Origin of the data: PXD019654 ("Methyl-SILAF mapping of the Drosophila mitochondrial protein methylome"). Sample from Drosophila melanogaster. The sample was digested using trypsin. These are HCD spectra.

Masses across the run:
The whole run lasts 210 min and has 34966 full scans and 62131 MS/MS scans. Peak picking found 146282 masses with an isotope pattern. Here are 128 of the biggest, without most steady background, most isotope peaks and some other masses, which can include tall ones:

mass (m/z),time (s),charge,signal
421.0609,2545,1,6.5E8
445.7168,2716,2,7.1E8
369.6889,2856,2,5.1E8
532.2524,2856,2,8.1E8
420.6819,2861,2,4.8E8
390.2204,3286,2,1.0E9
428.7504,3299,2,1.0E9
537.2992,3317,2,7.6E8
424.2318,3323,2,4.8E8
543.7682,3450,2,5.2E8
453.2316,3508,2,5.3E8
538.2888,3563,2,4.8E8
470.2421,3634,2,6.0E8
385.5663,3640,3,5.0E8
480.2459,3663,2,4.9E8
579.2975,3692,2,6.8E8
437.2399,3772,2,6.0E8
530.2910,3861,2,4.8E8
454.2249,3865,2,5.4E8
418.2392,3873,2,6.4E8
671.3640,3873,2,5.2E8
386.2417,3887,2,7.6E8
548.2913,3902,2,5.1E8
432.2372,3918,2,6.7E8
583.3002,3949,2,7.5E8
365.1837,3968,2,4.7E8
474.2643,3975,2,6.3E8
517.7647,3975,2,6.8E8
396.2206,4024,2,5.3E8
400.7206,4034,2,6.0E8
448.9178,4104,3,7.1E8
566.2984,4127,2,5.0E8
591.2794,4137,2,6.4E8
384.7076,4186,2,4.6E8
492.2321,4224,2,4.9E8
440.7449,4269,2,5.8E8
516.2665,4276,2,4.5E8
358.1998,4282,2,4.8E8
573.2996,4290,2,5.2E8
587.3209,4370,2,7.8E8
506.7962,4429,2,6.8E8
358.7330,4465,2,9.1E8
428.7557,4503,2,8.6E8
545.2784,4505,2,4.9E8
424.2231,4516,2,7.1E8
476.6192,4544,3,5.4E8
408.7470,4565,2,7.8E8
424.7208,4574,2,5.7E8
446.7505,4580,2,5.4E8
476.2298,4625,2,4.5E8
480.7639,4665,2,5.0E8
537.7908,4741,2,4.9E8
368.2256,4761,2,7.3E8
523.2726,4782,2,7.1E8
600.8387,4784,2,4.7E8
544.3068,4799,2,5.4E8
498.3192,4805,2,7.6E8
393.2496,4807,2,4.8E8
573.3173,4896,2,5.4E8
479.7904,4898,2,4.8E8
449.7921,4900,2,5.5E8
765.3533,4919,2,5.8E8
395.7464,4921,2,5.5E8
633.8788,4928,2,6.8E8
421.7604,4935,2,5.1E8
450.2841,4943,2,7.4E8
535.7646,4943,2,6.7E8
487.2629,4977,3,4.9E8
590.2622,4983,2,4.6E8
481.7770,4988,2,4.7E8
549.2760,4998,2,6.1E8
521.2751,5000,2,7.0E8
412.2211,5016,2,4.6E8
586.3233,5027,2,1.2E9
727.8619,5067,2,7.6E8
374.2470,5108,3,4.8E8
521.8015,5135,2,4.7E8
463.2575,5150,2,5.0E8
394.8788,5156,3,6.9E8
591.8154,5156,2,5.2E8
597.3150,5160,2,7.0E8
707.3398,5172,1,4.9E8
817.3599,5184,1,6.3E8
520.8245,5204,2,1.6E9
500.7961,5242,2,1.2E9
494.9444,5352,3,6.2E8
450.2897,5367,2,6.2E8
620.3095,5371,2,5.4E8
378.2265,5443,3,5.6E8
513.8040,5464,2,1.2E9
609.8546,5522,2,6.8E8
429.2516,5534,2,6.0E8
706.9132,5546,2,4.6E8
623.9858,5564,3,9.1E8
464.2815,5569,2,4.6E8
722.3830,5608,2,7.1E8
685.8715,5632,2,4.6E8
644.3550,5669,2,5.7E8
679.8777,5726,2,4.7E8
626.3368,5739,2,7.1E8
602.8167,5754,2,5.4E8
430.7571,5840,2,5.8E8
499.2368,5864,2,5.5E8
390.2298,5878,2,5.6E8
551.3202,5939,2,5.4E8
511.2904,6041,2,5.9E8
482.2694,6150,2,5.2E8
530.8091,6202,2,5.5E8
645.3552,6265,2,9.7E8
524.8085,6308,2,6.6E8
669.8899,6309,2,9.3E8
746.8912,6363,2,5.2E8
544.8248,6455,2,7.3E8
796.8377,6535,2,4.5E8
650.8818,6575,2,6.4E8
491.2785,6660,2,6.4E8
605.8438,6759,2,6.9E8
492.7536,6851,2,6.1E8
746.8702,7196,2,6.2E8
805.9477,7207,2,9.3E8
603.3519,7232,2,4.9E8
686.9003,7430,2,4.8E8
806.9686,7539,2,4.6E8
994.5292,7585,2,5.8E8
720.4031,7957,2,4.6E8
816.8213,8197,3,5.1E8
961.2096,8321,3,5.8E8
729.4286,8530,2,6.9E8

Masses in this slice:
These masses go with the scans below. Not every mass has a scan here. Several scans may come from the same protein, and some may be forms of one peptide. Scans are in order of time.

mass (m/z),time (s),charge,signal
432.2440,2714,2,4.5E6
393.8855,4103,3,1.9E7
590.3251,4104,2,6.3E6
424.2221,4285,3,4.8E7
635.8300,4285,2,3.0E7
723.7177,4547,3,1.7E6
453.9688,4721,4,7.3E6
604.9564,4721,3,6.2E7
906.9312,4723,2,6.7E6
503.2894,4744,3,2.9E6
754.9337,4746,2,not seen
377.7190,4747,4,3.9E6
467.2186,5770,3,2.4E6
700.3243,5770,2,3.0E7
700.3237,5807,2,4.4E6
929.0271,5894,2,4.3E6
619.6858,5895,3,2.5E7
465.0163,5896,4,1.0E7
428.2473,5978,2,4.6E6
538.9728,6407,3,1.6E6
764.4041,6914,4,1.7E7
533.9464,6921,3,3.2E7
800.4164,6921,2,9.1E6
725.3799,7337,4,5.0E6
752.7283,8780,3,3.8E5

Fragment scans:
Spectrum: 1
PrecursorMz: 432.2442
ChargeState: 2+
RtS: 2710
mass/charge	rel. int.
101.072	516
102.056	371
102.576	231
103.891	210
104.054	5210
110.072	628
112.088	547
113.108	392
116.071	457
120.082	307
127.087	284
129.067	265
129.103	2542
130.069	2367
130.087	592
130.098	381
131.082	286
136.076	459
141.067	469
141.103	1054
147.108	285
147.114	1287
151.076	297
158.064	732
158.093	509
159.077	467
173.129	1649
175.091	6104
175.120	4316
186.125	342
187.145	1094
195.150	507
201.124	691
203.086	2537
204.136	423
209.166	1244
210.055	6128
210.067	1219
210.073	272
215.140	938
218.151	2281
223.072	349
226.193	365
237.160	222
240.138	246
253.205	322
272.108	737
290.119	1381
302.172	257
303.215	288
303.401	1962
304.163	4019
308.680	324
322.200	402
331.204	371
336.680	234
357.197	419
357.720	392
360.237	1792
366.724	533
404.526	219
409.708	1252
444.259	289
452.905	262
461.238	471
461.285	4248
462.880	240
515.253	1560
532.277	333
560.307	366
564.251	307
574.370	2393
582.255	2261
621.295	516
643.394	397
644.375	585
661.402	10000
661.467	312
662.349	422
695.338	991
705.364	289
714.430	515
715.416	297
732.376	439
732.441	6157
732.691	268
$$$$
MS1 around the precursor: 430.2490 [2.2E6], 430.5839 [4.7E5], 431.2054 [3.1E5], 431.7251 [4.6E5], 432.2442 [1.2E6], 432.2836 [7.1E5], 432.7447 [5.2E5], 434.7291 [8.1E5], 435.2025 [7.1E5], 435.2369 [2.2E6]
What it could be:
1) MASLTGKR [99%]
From: Glycerol-3-phosphate dehydrogenase (Gpo1, Q7K569)
Peaks accounted for: {"imm. M": 104.05, "imm. R-NH3": 112.09, "internal AS-CO": 131.08, "internal AS-H2O": 141.07, "y1-NH3": 158.09, "internal AS": 159.08, "internal SL-CO": 173.13, "a2": 175.09, "y1": 175.12, "internal GK": 186.13, "internal LT-CO": 187.15, "internal SL": 201.12, "b2": 203.09, "internal LT": 215.14, "b3-H2O": 272.11, "b3": 290.12, "internal SLT": 302.17, "y2": 303.22, "y6-H2O^2": 322.20, "y6^2": 331.20, "y7-H2O^2": 357.72, "y3": 360.24, "y7^2": 366.72, "y4-NH3": 444.26, "y4": 461.29, "y5": 574.37, "y6-H2O": 643.39, "y6-NH3": 644.38, "y6": 661.40, "y7-H2O": 714.43, "y7-NH3": 715.42, "y7": 732.44}

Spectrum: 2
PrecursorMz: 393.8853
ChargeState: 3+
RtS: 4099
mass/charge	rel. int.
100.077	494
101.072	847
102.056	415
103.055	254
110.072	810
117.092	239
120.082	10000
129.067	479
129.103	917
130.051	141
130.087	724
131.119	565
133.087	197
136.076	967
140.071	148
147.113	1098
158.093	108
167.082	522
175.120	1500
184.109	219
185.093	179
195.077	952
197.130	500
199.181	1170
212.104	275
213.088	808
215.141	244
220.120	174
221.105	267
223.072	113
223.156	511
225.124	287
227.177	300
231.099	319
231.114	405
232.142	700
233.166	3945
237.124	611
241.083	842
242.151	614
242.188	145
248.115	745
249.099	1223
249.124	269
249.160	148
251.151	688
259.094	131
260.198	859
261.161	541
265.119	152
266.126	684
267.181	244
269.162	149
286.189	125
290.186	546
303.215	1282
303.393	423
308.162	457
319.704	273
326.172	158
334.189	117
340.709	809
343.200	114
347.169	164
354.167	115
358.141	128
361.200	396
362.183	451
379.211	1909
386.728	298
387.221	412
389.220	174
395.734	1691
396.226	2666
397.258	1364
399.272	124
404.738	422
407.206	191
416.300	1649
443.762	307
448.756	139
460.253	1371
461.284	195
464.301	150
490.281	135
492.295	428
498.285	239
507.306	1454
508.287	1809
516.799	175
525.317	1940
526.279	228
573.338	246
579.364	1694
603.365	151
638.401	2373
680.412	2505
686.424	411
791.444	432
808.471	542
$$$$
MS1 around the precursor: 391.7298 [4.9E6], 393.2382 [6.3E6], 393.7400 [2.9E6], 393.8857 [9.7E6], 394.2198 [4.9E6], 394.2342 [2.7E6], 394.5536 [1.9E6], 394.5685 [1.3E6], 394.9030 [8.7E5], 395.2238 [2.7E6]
What it could be:
1) EEIQTYIKR [99%]
From: Glycerol-3-phosphate dehydrogenase (Gpo1, Q7K569)
Peaks accounted for: {"imm. Q": 101.07, "a1": 102.06, "imm. Y": 136.08, "y1-NH3": 158.09, "y1": 175.12, "a2": 231.10, "b2-H2O": 241.08, "b2": 259.09, "y2-NH3": 286.19, "y4^2": 290.19, "y2": 303.22, "y5^2": 340.71, "internal IQT": 343.20, "b3-H2O": 354.17, "y6-H2O^2": 395.73, "y6-NH3^2": 396.23, "y3-NH3": 399.27, "y6^2": 404.74, "y3": 416.30, "y7^2": 461.28, "y8-H2O^2": 516.80, "y4": 579.36, "y5": 680.41, "y6-NH3": 791.44, "y6": 808.47}

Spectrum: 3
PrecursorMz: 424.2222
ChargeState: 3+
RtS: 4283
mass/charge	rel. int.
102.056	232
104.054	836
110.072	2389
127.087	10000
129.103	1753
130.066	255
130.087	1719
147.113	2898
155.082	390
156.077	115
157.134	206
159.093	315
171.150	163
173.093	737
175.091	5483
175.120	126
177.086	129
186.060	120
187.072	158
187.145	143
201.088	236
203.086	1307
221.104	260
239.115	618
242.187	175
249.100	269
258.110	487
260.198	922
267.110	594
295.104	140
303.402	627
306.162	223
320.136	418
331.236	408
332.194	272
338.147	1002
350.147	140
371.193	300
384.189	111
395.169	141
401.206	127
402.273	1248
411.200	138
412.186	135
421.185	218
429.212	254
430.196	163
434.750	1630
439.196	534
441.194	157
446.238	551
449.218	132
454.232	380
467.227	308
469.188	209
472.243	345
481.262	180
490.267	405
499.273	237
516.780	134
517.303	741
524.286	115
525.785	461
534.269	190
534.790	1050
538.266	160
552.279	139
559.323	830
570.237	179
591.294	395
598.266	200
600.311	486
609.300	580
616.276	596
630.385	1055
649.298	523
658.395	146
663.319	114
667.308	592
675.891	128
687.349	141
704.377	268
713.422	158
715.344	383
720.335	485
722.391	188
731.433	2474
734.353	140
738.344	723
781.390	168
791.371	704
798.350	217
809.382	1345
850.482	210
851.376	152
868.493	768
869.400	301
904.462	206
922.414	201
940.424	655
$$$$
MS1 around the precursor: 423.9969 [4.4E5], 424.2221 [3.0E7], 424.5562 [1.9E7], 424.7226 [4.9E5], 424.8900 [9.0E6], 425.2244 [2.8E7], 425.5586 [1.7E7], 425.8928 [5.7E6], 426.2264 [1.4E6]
What it could be:
1) AMAEHTIDAAIK [99%]
From: Glycerol-3-phosphate dehydrogenase (Gpo1, Q7K569)
Peaks accounted for: {"imm. E": 102.06, "imm. M": 104.05, "imm. H": 110.07, "y1-H2O": 129.10, "y1-NH3": 130.09, "y1": 147.11, "internal AE-CO": 173.09, "a2": 175.09, "internal DA": 187.07, "internal AE": 201.09, "b2": 203.09, "internal HT-H2O": 221.10, "internal HT": 239.12, "y2-H2O": 242.19, "internal EH-H2O": 249.10, "internal DAA": 258.11, "y2": 260.20, "internal EH": 267.11, "internal AEH-H2O": 320.14, "y3": 331.24, "internal AEH": 338.15, "internal IDAA": 371.19, "internal TIDA": 401.21, "y4": 402.27, "y8^2": 434.75, "internal AEHT": 439.20, "internal HTID": 467.23, "internal MAEH": 469.19, "y9-H2O^2": 490.27, "y9^2": 499.27, "y5": 517.30, "y10-H2O^2": 525.79, "y10^2": 534.79, "y11^2": 600.31, "y6": 630.39, "y7-H2O": 713.42, "y7": 731.43, "y8-H2O": 850.48, "b8-H2O": 851.38, "y8": 868.49, "b9-H2O": 922.41, "b9": 940.42}

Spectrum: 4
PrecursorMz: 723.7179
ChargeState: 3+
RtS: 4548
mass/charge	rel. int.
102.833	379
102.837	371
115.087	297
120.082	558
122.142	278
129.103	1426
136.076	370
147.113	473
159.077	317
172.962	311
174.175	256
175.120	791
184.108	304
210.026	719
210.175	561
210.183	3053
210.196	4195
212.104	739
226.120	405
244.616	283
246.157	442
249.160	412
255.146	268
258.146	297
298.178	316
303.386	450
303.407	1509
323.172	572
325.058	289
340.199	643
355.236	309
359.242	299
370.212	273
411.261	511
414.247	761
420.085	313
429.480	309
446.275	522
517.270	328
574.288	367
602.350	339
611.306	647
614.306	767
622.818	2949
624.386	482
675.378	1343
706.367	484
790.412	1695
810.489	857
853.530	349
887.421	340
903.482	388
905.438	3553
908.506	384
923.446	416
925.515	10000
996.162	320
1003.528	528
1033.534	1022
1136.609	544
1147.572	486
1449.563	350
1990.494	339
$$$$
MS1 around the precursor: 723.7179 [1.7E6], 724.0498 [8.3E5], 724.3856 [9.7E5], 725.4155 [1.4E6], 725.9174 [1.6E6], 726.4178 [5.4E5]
What it could be:
1) SGIRPLVSDPNKDDTQSLAR [99%]
From: Glycerol-3-phosphate dehydrogenase (Gpo1, Q7K569)
Peaks accounted for: {"y1": 175.12, "internal PN-CO": 184.11, "internal PN": 212.10, "y2": 246.16, "b3": 258.15, "internal PNK": 340.20, "y3": 359.24, "b4": 414.25, "y4": 446.28, "y9^2": 517.27, "y10^2": 574.29, "y11-NH3^2": 614.31, "y11^2": 622.82, "b6": 624.39, "y6": 675.38, "y7": 790.41, "b8": 810.49, "y8-H2O": 887.42, "y8": 905.44, "b9": 925.52, "y9": 1033.53, "b11": 1136.61, "y10": 1147.57}

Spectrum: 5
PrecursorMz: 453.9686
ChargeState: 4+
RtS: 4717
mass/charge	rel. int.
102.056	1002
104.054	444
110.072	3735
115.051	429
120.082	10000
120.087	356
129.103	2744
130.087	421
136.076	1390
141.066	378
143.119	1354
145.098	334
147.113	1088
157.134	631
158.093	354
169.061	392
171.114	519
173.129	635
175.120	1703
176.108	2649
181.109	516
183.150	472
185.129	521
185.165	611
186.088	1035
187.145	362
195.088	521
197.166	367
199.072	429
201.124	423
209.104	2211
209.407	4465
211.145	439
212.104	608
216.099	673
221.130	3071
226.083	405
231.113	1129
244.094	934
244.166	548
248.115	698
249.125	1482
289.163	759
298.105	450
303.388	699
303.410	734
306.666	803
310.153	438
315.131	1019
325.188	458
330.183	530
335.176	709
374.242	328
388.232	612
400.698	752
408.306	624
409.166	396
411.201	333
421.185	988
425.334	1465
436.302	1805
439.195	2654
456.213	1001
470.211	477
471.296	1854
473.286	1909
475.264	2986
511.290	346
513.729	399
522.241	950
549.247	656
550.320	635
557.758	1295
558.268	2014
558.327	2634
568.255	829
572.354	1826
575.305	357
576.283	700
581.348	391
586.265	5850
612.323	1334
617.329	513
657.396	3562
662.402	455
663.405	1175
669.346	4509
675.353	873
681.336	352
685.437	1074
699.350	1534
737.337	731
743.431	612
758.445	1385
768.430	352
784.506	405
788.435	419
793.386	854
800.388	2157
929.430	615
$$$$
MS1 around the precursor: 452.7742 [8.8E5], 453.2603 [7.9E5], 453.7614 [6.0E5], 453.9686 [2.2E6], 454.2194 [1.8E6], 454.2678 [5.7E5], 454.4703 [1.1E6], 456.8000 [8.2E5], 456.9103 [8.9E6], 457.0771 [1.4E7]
What it could be:
1) HATEFLANEMGHSVNR [99%]
From: Glycerol-3-phosphate dehydrogenase (Gpo1, Q7K569)
Peaks accounted for: {"imm. E": 102.06, "imm. M": 104.05, "imm. H": 110.07, "imm. F": 120.08, "internal LA-CO": 157.13, "y1-NH3": 158.09, "y1": 175.12, "a2": 181.11, "internal LA": 185.13, "internal AN": 186.09, "internal GH": 195.09, "b2": 209.10, "internal NE-CO": 216.10, "internal NE-H2O": 226.08, "internal NE": 244.09, "y2": 289.16, "y5^2": 306.67, "b3": 310.15, "internal ANE": 315.13, "y6^2": 335.18, "y3": 388.23, "y7^2": 400.70, "a4": 411.20, "b4-H2O": 421.19, "b4": 439.20, "y8-H2O^2": 456.21, "y4": 475.26, "y9-NH3^2": 513.73, "y9^2": 522.24, "y10-NH3^2": 549.25, "y10^2": 557.76, "a5": 558.27, "b5-H2O": 568.26, "b5": 586.27, "y5": 612.32, "y6": 669.35, "b6-H2O": 681.34, "b6": 699.35, "y7": 800.39, "y8": 929.43}
Likely also present: FTVSPNLK [z=2] - y1 147.11, b2 249.13, y3 374.24, y4 471.30, y5 558.33, y6 657.40, y7 758.45

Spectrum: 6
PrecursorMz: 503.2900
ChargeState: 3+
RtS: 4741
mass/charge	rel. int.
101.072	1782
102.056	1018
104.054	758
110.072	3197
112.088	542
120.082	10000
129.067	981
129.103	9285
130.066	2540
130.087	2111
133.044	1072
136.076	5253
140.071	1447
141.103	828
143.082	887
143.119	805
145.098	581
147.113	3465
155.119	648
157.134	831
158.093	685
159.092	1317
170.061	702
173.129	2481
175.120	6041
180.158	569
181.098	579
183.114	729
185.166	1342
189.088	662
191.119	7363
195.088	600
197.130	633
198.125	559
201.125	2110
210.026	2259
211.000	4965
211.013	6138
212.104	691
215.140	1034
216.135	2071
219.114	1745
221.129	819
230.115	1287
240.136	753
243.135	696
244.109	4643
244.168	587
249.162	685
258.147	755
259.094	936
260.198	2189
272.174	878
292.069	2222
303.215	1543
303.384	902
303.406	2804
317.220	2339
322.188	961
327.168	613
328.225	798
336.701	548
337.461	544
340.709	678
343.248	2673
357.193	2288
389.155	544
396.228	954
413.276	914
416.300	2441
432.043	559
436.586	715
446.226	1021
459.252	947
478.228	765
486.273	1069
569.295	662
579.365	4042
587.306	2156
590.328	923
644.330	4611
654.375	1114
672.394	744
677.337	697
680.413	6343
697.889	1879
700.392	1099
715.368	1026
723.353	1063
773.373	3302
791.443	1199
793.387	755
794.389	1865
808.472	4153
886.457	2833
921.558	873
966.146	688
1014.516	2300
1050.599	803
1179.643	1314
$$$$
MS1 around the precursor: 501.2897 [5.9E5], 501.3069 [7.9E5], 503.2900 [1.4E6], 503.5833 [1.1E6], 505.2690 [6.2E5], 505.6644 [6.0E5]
Against scan 2, the neutral mass is about 328.21 Da heavier. The peaks in common include scan 2's y1, y2, y3, y4, y5, y5^2 and y6. Moved by the same mass: scan 2's b2 to 587.31 (b5 here).
What it could be:
1) LSKEEIQTYIKR [99%]
From: Glycerol-3-phosphate dehydrogenase (Gpo1, Q7K569)
Peaks accounted for: {"imm. Q": 101.07, "imm. E": 102.06, "imm. R-NH3": 112.09, "imm. Y": 136.08, "y1-NH3": 158.09, "a2": 173.13, "y1": 175.12, "b2-H2O": 183.11, "b2": 201.13, "y2": 303.22, "y5^2": 340.71, "y6-NH3^2": 396.23, "y3": 416.30, "y10^3": 436.59, "b5-H2O": 569.30, "y4": 579.37, "b5": 587.31, "y9^2": 590.33, "y10^2": 654.38, "a6": 672.39, "y5": 680.41, "y11^2": 697.89, "b6": 700.39, "y6-NH3": 791.44, "y6": 808.47, "y7": 921.56, "y8": 1050.60, "y9": 1179.64}

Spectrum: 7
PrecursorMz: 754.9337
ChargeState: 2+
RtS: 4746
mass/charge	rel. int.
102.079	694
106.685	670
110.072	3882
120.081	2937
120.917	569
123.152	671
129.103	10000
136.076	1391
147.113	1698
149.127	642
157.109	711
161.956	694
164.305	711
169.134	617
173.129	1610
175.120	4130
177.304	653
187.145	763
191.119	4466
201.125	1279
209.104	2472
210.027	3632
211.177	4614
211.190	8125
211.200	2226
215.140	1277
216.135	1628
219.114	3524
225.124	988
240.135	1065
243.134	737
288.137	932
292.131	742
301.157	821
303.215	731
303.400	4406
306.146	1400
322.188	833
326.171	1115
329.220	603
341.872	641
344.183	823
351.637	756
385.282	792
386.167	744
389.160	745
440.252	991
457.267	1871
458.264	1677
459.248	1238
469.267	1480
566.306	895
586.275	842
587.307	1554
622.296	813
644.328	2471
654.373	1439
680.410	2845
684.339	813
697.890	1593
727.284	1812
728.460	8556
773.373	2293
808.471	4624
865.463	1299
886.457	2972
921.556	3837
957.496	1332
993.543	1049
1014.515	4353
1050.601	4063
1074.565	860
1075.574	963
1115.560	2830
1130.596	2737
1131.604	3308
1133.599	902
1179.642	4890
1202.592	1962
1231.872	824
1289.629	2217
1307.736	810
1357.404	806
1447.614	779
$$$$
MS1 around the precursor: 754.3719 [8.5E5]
What it could be:
1) LSKEEIQTYIKR at M+1 [99%]
From: Glycerol-3-phosphate dehydrogenase (Gpo1, Q7K569)
Peaks accounted for: {"imm. Y": 136.08, "y1-H2O": 157.11, "a2": 173.13, "y1": 175.12, "b2": 201.13, "y2": 303.22, "b3": 329.22, "b4-H2O": 440.25, "b4": 458.26, "b5": 587.31, "y10^2": 654.37, "y5": 680.41, "y11^2": 697.89, "y6": 808.47, "y7": 921.56, "y8": 1050.60, "y9": 1179.64, "y10": 1307.74}

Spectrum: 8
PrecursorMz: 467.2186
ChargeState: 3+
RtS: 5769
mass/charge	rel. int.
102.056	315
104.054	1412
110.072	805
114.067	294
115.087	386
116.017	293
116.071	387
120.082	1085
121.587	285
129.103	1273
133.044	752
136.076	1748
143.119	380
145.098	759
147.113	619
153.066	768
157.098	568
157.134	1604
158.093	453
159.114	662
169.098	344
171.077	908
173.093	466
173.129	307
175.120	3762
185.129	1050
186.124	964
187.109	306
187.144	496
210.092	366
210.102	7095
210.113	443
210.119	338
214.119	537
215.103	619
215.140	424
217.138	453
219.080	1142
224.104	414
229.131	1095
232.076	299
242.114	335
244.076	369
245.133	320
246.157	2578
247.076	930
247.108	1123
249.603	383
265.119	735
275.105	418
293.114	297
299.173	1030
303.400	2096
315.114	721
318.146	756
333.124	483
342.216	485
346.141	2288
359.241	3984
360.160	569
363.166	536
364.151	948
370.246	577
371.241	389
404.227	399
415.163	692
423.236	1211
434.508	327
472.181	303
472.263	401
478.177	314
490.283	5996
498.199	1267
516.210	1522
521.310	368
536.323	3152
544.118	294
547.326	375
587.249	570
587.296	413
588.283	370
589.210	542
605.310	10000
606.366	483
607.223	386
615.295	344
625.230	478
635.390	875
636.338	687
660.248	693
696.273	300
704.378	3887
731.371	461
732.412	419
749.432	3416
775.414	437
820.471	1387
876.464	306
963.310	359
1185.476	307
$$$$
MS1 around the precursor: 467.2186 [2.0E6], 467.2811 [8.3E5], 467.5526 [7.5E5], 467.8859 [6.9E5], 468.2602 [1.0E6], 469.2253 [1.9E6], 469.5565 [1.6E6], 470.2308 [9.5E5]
What it could be:
1) EYAC[Carbamidomethyl]TAVDMIAR [99%]
From: Glycerol-3-phosphate dehydrogenase (Gpo1, Q7K569)
Peaks accounted for: {"a1": 102.06, "imm. M": 104.05, "imm. C(cam)": 133.04, "imm. Y": 136.08, "internal TA-CO": 145.10, "y1-NH3": 158.09, "internal TA": 173.09, "y1": 175.12, "internal VD-CO": 187.11, "internal VD": 215.10, "internal MI-CO": 217.14, "internal DM-CO": 219.08, "y2-NH3": 229.13, "internal AC[Carbamidomethyl]": 232.08, "internal MI": 245.13, "y2": 246.16, "internal DM": 247.08, "a2": 265.12, "b2-H2O": 275.11, "b2": 293.11, "internal AC[Carbamidomethyl]T-H2O": 315.11, "internal AC[Carbamidomethyl]T": 333.12, "y3-NH3": 342.22, "b3-H2O": 346.14, "y3": 359.24, "internal DMI": 360.16, "b3": 364.15, "y4": 490.28, "y5-H2O": 587.30, "y5-NH3": 588.28, "y5": 605.31, "b5-H2O": 607.22, "b5": 625.23, "b6": 696.27, "y6": 704.38, "y7": 775.41, "y8": 876.46}
Likely also present: LANVLFTR [z=2] - b2 185.13, b3 299.17, y3 423.24, y4 536.32, y5 635.39, y6 749.43, y7 820.47

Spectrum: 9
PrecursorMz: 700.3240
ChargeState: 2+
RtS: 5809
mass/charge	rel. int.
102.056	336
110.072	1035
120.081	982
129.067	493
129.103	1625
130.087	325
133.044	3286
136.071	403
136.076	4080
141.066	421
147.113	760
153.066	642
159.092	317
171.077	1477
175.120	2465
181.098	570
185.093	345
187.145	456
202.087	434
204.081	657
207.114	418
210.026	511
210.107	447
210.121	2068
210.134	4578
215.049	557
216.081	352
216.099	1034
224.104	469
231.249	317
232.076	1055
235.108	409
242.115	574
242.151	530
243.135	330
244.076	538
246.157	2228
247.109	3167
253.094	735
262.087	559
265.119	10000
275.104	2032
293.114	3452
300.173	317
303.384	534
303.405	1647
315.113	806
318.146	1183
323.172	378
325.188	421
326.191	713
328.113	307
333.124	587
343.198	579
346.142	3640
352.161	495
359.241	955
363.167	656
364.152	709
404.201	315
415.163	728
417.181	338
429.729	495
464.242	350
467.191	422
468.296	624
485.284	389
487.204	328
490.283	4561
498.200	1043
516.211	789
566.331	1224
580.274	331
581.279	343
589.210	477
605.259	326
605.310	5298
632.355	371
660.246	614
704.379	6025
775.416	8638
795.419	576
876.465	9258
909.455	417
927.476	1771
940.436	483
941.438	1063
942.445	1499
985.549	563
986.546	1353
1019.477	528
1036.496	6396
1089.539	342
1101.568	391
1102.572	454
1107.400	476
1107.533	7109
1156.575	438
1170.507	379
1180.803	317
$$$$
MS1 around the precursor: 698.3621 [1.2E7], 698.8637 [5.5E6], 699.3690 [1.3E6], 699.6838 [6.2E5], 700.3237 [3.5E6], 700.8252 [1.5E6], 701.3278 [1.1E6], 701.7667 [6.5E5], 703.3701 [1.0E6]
Same neutral mass as scan 8, at another charge. Shared peaks include that scan's y1, y2, y3, y4, y5, y6, y7 and y8.
What it could be:
1) EYAC[Carbamidomethyl]TAVDMIAR [99%]
From: Glycerol-3-phosphate dehydrogenase (Gpo1, Q7K569)
Peaks accounted for: {"a1": 102.06, "imm. C(cam)": 133.04, "imm. Y": 136.08, "y1": 175.12, "internal AC[Carbamidomethyl]-CO": 204.08, "internal YA-CO": 207.11, "internal AC[Carbamidomethyl]": 232.08, "internal YA": 235.11, "internal C[Carbamidomethyl]T-H2O": 244.08, "y2": 246.16, "internal C[Carbamidomethyl]T": 262.09, "a2": 265.12, "b2-H2O": 275.10, "b2": 293.11, "internal AC[Carbamidomethyl]T-H2O": 315.11, "internal AC[Carbamidomethyl]T": 333.12, "b3-H2O": 346.14, "y3": 359.24, "b3": 364.15, "internal AVDM": 417.18, "y8-H2O^2": 429.73, "y4": 490.28, "y5": 605.31, "y6": 704.38, "y7": 775.42, "y8": 876.47, "y9-NH3": 1019.48, "y9": 1036.50, "y10": 1107.53}

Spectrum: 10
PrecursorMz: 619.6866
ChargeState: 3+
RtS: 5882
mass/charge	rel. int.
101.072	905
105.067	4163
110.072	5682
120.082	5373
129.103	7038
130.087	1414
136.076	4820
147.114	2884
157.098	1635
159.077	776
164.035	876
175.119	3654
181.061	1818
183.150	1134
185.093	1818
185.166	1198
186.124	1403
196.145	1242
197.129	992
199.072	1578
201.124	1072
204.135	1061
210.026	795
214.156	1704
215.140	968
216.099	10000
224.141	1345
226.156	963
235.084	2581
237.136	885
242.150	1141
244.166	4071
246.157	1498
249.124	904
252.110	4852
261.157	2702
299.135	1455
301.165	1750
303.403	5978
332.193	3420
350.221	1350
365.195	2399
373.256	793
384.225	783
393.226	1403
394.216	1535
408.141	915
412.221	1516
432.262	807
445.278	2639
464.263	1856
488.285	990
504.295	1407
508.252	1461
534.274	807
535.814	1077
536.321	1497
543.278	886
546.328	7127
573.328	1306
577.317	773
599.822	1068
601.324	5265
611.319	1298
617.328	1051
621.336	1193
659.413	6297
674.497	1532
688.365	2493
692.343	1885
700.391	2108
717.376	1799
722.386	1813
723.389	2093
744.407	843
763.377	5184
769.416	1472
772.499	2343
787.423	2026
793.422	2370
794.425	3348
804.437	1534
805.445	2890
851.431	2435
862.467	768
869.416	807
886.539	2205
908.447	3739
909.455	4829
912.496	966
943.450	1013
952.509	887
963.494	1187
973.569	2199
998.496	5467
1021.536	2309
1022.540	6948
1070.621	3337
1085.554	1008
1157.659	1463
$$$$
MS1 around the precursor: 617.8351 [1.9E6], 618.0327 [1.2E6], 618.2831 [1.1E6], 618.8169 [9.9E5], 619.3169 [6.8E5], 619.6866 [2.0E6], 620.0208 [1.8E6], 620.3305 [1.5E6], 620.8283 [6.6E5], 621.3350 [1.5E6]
What it could be:
1) NHIVHVSPSNLITIAGGK [99%]
From: Glycerol-3-phosphate dehydrogenase (Gpo1, Q7K569)
Peaks accounted for: {"imm. H": 110.07, "y1-H2O": 129.10, "y1-NH3": 130.09, "y1": 147.11, "y2-H2O": 186.12, "y2": 204.14, "b2-NH3": 235.08, "b2": 252.11, "y3": 261.16, "internal PSN": 299.14, "b5^2": 301.17, "y4": 332.19, "internal HIV": 350.22, "b3": 365.20, "b7^2": 394.22, "internal PSNL": 412.22, "y5": 445.28, "b4": 464.26, "b10-H2O^2": 534.27, "y11^2": 535.81, "b10^2": 543.28, "y6": 546.33, "a5": 573.33, "b11^2": 599.82, "b5": 601.32, "y7": 659.41, "b6": 700.39, "b7-H2O": 769.42, "y8": 772.50, "b7": 787.42, "y9": 886.54, "y10": 973.57, "y11": 1070.62, "b10": 1085.55, "y12": 1157.66}
Likely also present: QIFYAEDVVR [z=2] - y1 175.12, b2 242.15, y3 373.26, y4 488.29, y5 617.33, y6 688.37, y7 851.43, y8 998.50

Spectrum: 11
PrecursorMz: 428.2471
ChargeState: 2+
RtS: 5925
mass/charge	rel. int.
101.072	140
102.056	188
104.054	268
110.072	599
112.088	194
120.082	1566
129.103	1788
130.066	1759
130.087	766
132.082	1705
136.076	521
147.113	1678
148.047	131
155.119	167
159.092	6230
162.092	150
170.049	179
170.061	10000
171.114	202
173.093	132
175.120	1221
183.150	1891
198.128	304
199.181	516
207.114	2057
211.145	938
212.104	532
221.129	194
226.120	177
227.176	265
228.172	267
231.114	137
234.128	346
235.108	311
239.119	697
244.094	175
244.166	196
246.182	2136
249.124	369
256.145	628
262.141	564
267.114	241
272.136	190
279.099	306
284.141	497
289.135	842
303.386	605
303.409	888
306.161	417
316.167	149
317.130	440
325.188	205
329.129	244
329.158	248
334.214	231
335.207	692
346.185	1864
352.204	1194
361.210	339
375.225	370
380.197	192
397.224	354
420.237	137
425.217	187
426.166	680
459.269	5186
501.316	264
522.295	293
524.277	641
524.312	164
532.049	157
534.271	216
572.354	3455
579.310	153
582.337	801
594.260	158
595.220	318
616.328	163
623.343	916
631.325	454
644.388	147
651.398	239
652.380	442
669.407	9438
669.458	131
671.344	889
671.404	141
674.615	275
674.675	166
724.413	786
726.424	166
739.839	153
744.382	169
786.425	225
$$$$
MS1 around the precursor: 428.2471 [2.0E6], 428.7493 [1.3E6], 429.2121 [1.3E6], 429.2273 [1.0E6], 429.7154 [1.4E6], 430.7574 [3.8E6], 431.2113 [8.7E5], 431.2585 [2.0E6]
What it could be:
1) WPIIGNR [99%]
From: Glycerol-3-phosphate dehydrogenase (Gpo1, Q7K569)
Peaks accounted for: {"imm. R-NH3": 112.09, "imm. W": 159.09, "y1": 175.12, "a2": 256.15, "y2-NH3": 272.14, "b2": 284.14, "y3-NH3": 329.16, "y6^2": 335.21, "y3": 346.19, "b3": 397.22, "y4": 459.27, "y5": 572.35, "y6-NH3": 652.38, "y6": 669.41}

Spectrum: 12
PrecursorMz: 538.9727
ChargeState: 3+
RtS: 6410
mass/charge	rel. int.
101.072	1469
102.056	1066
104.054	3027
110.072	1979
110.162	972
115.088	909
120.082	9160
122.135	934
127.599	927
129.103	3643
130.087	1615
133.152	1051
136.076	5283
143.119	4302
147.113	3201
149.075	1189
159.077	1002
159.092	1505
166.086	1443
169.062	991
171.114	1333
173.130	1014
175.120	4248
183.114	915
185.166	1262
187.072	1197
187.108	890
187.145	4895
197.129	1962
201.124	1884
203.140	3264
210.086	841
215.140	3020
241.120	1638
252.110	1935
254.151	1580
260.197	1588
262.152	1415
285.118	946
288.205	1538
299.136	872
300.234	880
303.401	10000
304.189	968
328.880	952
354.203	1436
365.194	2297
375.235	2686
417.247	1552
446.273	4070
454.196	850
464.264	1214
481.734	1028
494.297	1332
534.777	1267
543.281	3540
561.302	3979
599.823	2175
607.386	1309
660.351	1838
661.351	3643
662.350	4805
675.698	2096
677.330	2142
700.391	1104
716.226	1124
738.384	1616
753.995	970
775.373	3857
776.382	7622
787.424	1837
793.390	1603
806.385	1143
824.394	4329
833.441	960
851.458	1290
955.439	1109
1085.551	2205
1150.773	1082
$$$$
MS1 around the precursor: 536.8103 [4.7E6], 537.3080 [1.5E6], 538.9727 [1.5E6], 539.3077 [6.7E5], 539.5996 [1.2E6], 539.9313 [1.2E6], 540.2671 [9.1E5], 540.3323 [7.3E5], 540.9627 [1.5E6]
Against scan 10, this peptide measures about 242.14 Da lighter. Shared peaks include scan 10's b2, b3, b4, b6, b7, b10, b10^2 and b11^2. Moved by the same mass: that scan's y5 to 203.14 (y2 here), y6 to 304.19 (y3 here).
What it could be:
1) NHIVHVSPSNLITIA [90%]
From: Glycerol-3-phosphate dehydrogenase (Gpo1, Q7K569)
Peaks accounted for: {"imm. H": 110.07, "y2": 203.14, "b2": 252.11, "y3": 304.19, "b3": 365.19, "b4": 464.26, "b10^2": 543.28, "b11^2": 599.82, "b6": 700.39, "b7": 787.42, "b10": 1085.55}

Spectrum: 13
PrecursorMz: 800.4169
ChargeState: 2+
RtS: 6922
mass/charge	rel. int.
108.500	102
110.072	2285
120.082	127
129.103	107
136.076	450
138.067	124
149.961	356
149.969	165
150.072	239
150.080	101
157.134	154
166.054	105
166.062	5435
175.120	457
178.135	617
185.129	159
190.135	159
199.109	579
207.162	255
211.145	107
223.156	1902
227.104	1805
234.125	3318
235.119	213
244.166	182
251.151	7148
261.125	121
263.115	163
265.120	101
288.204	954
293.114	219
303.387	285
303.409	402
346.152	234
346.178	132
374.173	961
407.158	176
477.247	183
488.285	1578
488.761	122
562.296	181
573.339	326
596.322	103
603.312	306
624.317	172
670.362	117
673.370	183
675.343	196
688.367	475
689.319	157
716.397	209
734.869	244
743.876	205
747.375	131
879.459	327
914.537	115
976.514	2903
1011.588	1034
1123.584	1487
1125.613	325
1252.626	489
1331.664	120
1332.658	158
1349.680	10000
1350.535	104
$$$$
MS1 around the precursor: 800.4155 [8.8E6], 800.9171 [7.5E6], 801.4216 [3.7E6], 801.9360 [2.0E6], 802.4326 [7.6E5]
What it could be:
1) IHPEFPYIDAEIR [99%]
From: Glycerol-3-phosphate dehydrogenase (Gpo1, Q7K569)
Peaks accounted for: {"imm. H": 110.07, "imm. F": 120.08, "imm. Y": 136.08, "y1": 175.12, "internal PE-CO": 199.11, "a2": 223.16, "internal PE": 227.10, "internal HP": 235.12, "b2": 251.15, "internal PY": 261.13, "y2": 288.20, "internal PEF": 374.17, "b4": 477.25, "y4": 488.29, "y8^2": 488.76, "y9^2": 562.30, "a5": 596.32, "y5": 603.31, "b5": 624.32, "y11^2": 675.34, "internal PYIDAE": 689.32, "y6": 716.40, "y12-H2O^2": 734.87, "y12^2": 743.88, "internal PEFPYI": 747.38, "y7": 879.46, "y8": 976.51, "y9": 1123.58, "y10": 1252.63, "y11-H2O": 1331.66, "y11-NH3": 1332.66, "y11": 1349.68}

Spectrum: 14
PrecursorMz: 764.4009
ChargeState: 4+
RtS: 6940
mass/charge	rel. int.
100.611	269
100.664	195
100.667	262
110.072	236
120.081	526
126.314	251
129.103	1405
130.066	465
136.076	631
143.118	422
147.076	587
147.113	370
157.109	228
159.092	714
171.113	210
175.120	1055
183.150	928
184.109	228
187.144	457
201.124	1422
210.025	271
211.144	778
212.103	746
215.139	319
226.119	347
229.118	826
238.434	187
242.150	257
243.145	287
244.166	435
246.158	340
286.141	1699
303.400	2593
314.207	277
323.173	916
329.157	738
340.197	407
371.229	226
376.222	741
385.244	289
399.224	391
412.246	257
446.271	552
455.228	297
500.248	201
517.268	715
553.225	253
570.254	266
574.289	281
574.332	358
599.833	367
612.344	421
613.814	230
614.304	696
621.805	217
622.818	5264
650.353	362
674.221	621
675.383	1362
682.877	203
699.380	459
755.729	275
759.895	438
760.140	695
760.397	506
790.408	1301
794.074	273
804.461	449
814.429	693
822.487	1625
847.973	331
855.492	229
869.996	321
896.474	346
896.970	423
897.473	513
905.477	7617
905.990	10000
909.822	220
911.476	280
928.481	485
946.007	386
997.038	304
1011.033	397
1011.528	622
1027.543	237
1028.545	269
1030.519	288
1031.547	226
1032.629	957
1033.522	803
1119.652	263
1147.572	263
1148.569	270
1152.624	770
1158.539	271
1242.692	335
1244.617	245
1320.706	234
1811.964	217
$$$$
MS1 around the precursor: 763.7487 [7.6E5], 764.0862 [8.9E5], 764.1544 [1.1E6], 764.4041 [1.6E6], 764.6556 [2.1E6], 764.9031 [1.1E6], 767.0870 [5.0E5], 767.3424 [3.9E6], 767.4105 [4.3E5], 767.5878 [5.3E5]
What it could be:
1) RGDVLSAWSGIRPLVSDPNKDDTQSLAR at M+1 [40%]
From: Glycerol-3-phosphate dehydrogenase (Gpo1, Q7K569), if the peptide is right
Peaks accounted for: {"y1-H2O": 157.11, "imm. W": 159.09, "y1": 175.12, "y2": 246.16, "b3": 329.16, "internal PNK": 340.20, "internal VLSA": 371.23, "y4": 446.27, "internal DPNK": 455.23, "y9^2": 517.27, "internal PNKDD": 570.25, "y10^2": 574.29, "y5": 574.33, "y11-H2O^2": 613.81, "y11-NH3^2": 614.30, "y11^2": 622.82, "y6": 675.38, "b7": 699.38, "parent-NH3^4": 759.90, "parent-NH3^4 isotope": 760.14, "parent-NH3^4 2nd isotope": 760.40, "y7": 790.41, "b15^2": 804.46, "b16^2": 847.97, "b17-H2O^2": 896.47, "b17-NH3^2": 896.97, "b17-NH3^2 isotope": 897.47, "b17^2": 905.48, "b19^2": 1011.03, "b19^2 isotope": 1011.53, "y9": 1033.52, "y10": 1147.57, "y10 isotope": 1148.57, "y11": 1244.62}

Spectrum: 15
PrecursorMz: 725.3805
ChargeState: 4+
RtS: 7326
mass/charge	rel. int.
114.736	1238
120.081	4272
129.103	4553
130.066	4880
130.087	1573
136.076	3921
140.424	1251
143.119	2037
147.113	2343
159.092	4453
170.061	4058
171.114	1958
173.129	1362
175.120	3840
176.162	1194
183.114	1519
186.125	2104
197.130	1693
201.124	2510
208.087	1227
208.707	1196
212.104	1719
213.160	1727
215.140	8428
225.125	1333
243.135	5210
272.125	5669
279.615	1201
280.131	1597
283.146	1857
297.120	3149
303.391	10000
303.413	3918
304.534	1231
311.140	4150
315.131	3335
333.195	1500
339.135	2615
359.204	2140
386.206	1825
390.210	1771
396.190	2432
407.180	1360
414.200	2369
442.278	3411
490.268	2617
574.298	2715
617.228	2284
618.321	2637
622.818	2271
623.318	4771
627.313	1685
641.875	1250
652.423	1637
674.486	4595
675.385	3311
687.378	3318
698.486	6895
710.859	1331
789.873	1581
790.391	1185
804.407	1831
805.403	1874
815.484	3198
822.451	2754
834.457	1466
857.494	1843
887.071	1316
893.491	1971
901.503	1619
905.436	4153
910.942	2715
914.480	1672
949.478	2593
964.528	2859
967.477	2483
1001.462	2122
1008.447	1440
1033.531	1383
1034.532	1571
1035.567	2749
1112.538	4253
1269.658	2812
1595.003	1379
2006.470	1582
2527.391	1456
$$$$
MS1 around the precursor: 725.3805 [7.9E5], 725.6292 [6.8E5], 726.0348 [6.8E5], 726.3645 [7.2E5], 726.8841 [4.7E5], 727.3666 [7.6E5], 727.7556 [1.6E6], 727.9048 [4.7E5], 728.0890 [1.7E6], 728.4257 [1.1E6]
What it could be:
1) GDVLSAWSGIRPLVSDPNKDDTQSLAR at M+1 [90%]
From: Glycerol-3-phosphate dehydrogenase (Gpo1, Q7K569)
Peaks accounted for: {"imm. W": 159.09, "y1": 175.12, "b3": 272.13, "y11^2": 622.82, "y11^2 isotope": 623.32, "y6": 675.39, "y8": 905.44, "y9": 1033.53, "y9 isotope": 1034.53}

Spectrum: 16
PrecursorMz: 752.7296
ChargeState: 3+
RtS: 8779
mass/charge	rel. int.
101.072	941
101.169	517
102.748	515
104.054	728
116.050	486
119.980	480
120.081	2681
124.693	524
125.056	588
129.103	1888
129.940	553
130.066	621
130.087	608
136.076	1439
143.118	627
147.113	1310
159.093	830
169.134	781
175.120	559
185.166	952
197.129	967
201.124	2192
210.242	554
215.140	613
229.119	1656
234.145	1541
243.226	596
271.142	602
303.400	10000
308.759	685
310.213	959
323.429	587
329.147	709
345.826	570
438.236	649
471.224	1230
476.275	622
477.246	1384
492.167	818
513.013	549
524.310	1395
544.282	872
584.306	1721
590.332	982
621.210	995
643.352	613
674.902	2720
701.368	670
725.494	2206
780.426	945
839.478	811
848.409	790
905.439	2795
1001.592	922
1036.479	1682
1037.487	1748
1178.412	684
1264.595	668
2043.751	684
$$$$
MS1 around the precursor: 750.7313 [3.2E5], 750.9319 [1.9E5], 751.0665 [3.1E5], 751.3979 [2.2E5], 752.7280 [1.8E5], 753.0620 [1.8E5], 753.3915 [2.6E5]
What it could be:
1) AAQEALPVIVDIMGEELGWSK [99%]
From: Glycerol-3-phosphate dehydrogenase (Gpo1, Q7K569)
Peaks accounted for: {"imm. Q": 101.07, "imm. M": 104.05, "y1-H2O": 129.10, "y1-NH3": 130.09, "y1": 147.11, "imm. W": 159.09, "y2": 234.15, "b3": 271.14, "internal LPV": 310.21, "internal AQE": 329.15, "b5": 471.22, "y4": 477.25, "internal PVIVD": 524.31, "b6": 584.31, "y5": 590.33, "y6-H2O": 701.37, "b8": 780.43, "y7": 848.41, "y8": 905.44, "y9": 1036.48, "y9 isotope": 1037.49, "y11": 1264.60}

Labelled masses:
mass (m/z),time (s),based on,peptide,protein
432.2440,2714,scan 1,MASLTGKR,Gpo1
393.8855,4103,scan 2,EEIQTYIKR,Gpo1
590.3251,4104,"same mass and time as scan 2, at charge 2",EEIQTYIKR,Gpo1
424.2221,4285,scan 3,AMAEHTIDAAIK,Gpo1
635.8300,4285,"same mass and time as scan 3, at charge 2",AMAEHTIDAAIK,Gpo1
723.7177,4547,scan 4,SGIRPLVSDPNKDDTQSLAR,Gpo1
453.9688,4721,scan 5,HATEFLANEMGHSVNR,Gpo1
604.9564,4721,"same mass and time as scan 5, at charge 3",HATEFLANEMGHSVNR,Gpo1
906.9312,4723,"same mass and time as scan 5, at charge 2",HATEFLANEMGHSVNR,Gpo1
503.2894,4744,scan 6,LSKEEIQTYIKR,Gpo1
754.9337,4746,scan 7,LSKEEIQTYIKR at M+1,Gpo1
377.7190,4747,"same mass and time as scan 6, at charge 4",LSKEEIQTYIKR,Gpo1
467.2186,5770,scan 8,EYAC[Carbamidomethyl]TAVDMIAR,Gpo1
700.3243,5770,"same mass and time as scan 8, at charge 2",EYAC[Carbamidomethyl]TAVDMIAR,Gpo1
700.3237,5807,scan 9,EYAC[Carbamidomethyl]TAVDMIAR,Gpo1
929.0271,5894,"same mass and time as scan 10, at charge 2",NHIVHVSPSNLITIAGGK,Gpo1
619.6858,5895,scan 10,NHIVHVSPSNLITIAGGK,Gpo1
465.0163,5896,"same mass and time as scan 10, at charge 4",NHIVHVSPSNLITIAGGK,Gpo1
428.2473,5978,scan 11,WPIIGNR,Gpo1
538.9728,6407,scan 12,NHIVHVSPSNLITIA,Gpo1
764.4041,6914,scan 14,RGDVLSAWSGIRPLVSDPNKDDTQSLAR at M+1 (only a guess),"Gpo1, if the peptide is right"
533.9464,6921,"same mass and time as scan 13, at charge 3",IHPEFPYIDAEIR,Gpo1
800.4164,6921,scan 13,IHPEFPYIDAEIR,Gpo1
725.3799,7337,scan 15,GDVLSAWSGIRPLVSDPNKDDTQSLAR at M+1,Gpo1
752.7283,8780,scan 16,AAQEALPVIVDIMGEELGWSK,Gpo1

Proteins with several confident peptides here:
- Scans 1, 2, 3, 4, 5, 6, 7, 8, 9, 10, 11, 12, 13, 15 and 16: 13 peptides of Glycerol-3-phosphate dehydrogenase (Gpo1, Q7K569). These scans cover residues 385-429, 435-446, 506-533, 538-549, 560-580, 589-604 and 614-625 of its 724 residues. Scan 14 may belong here too.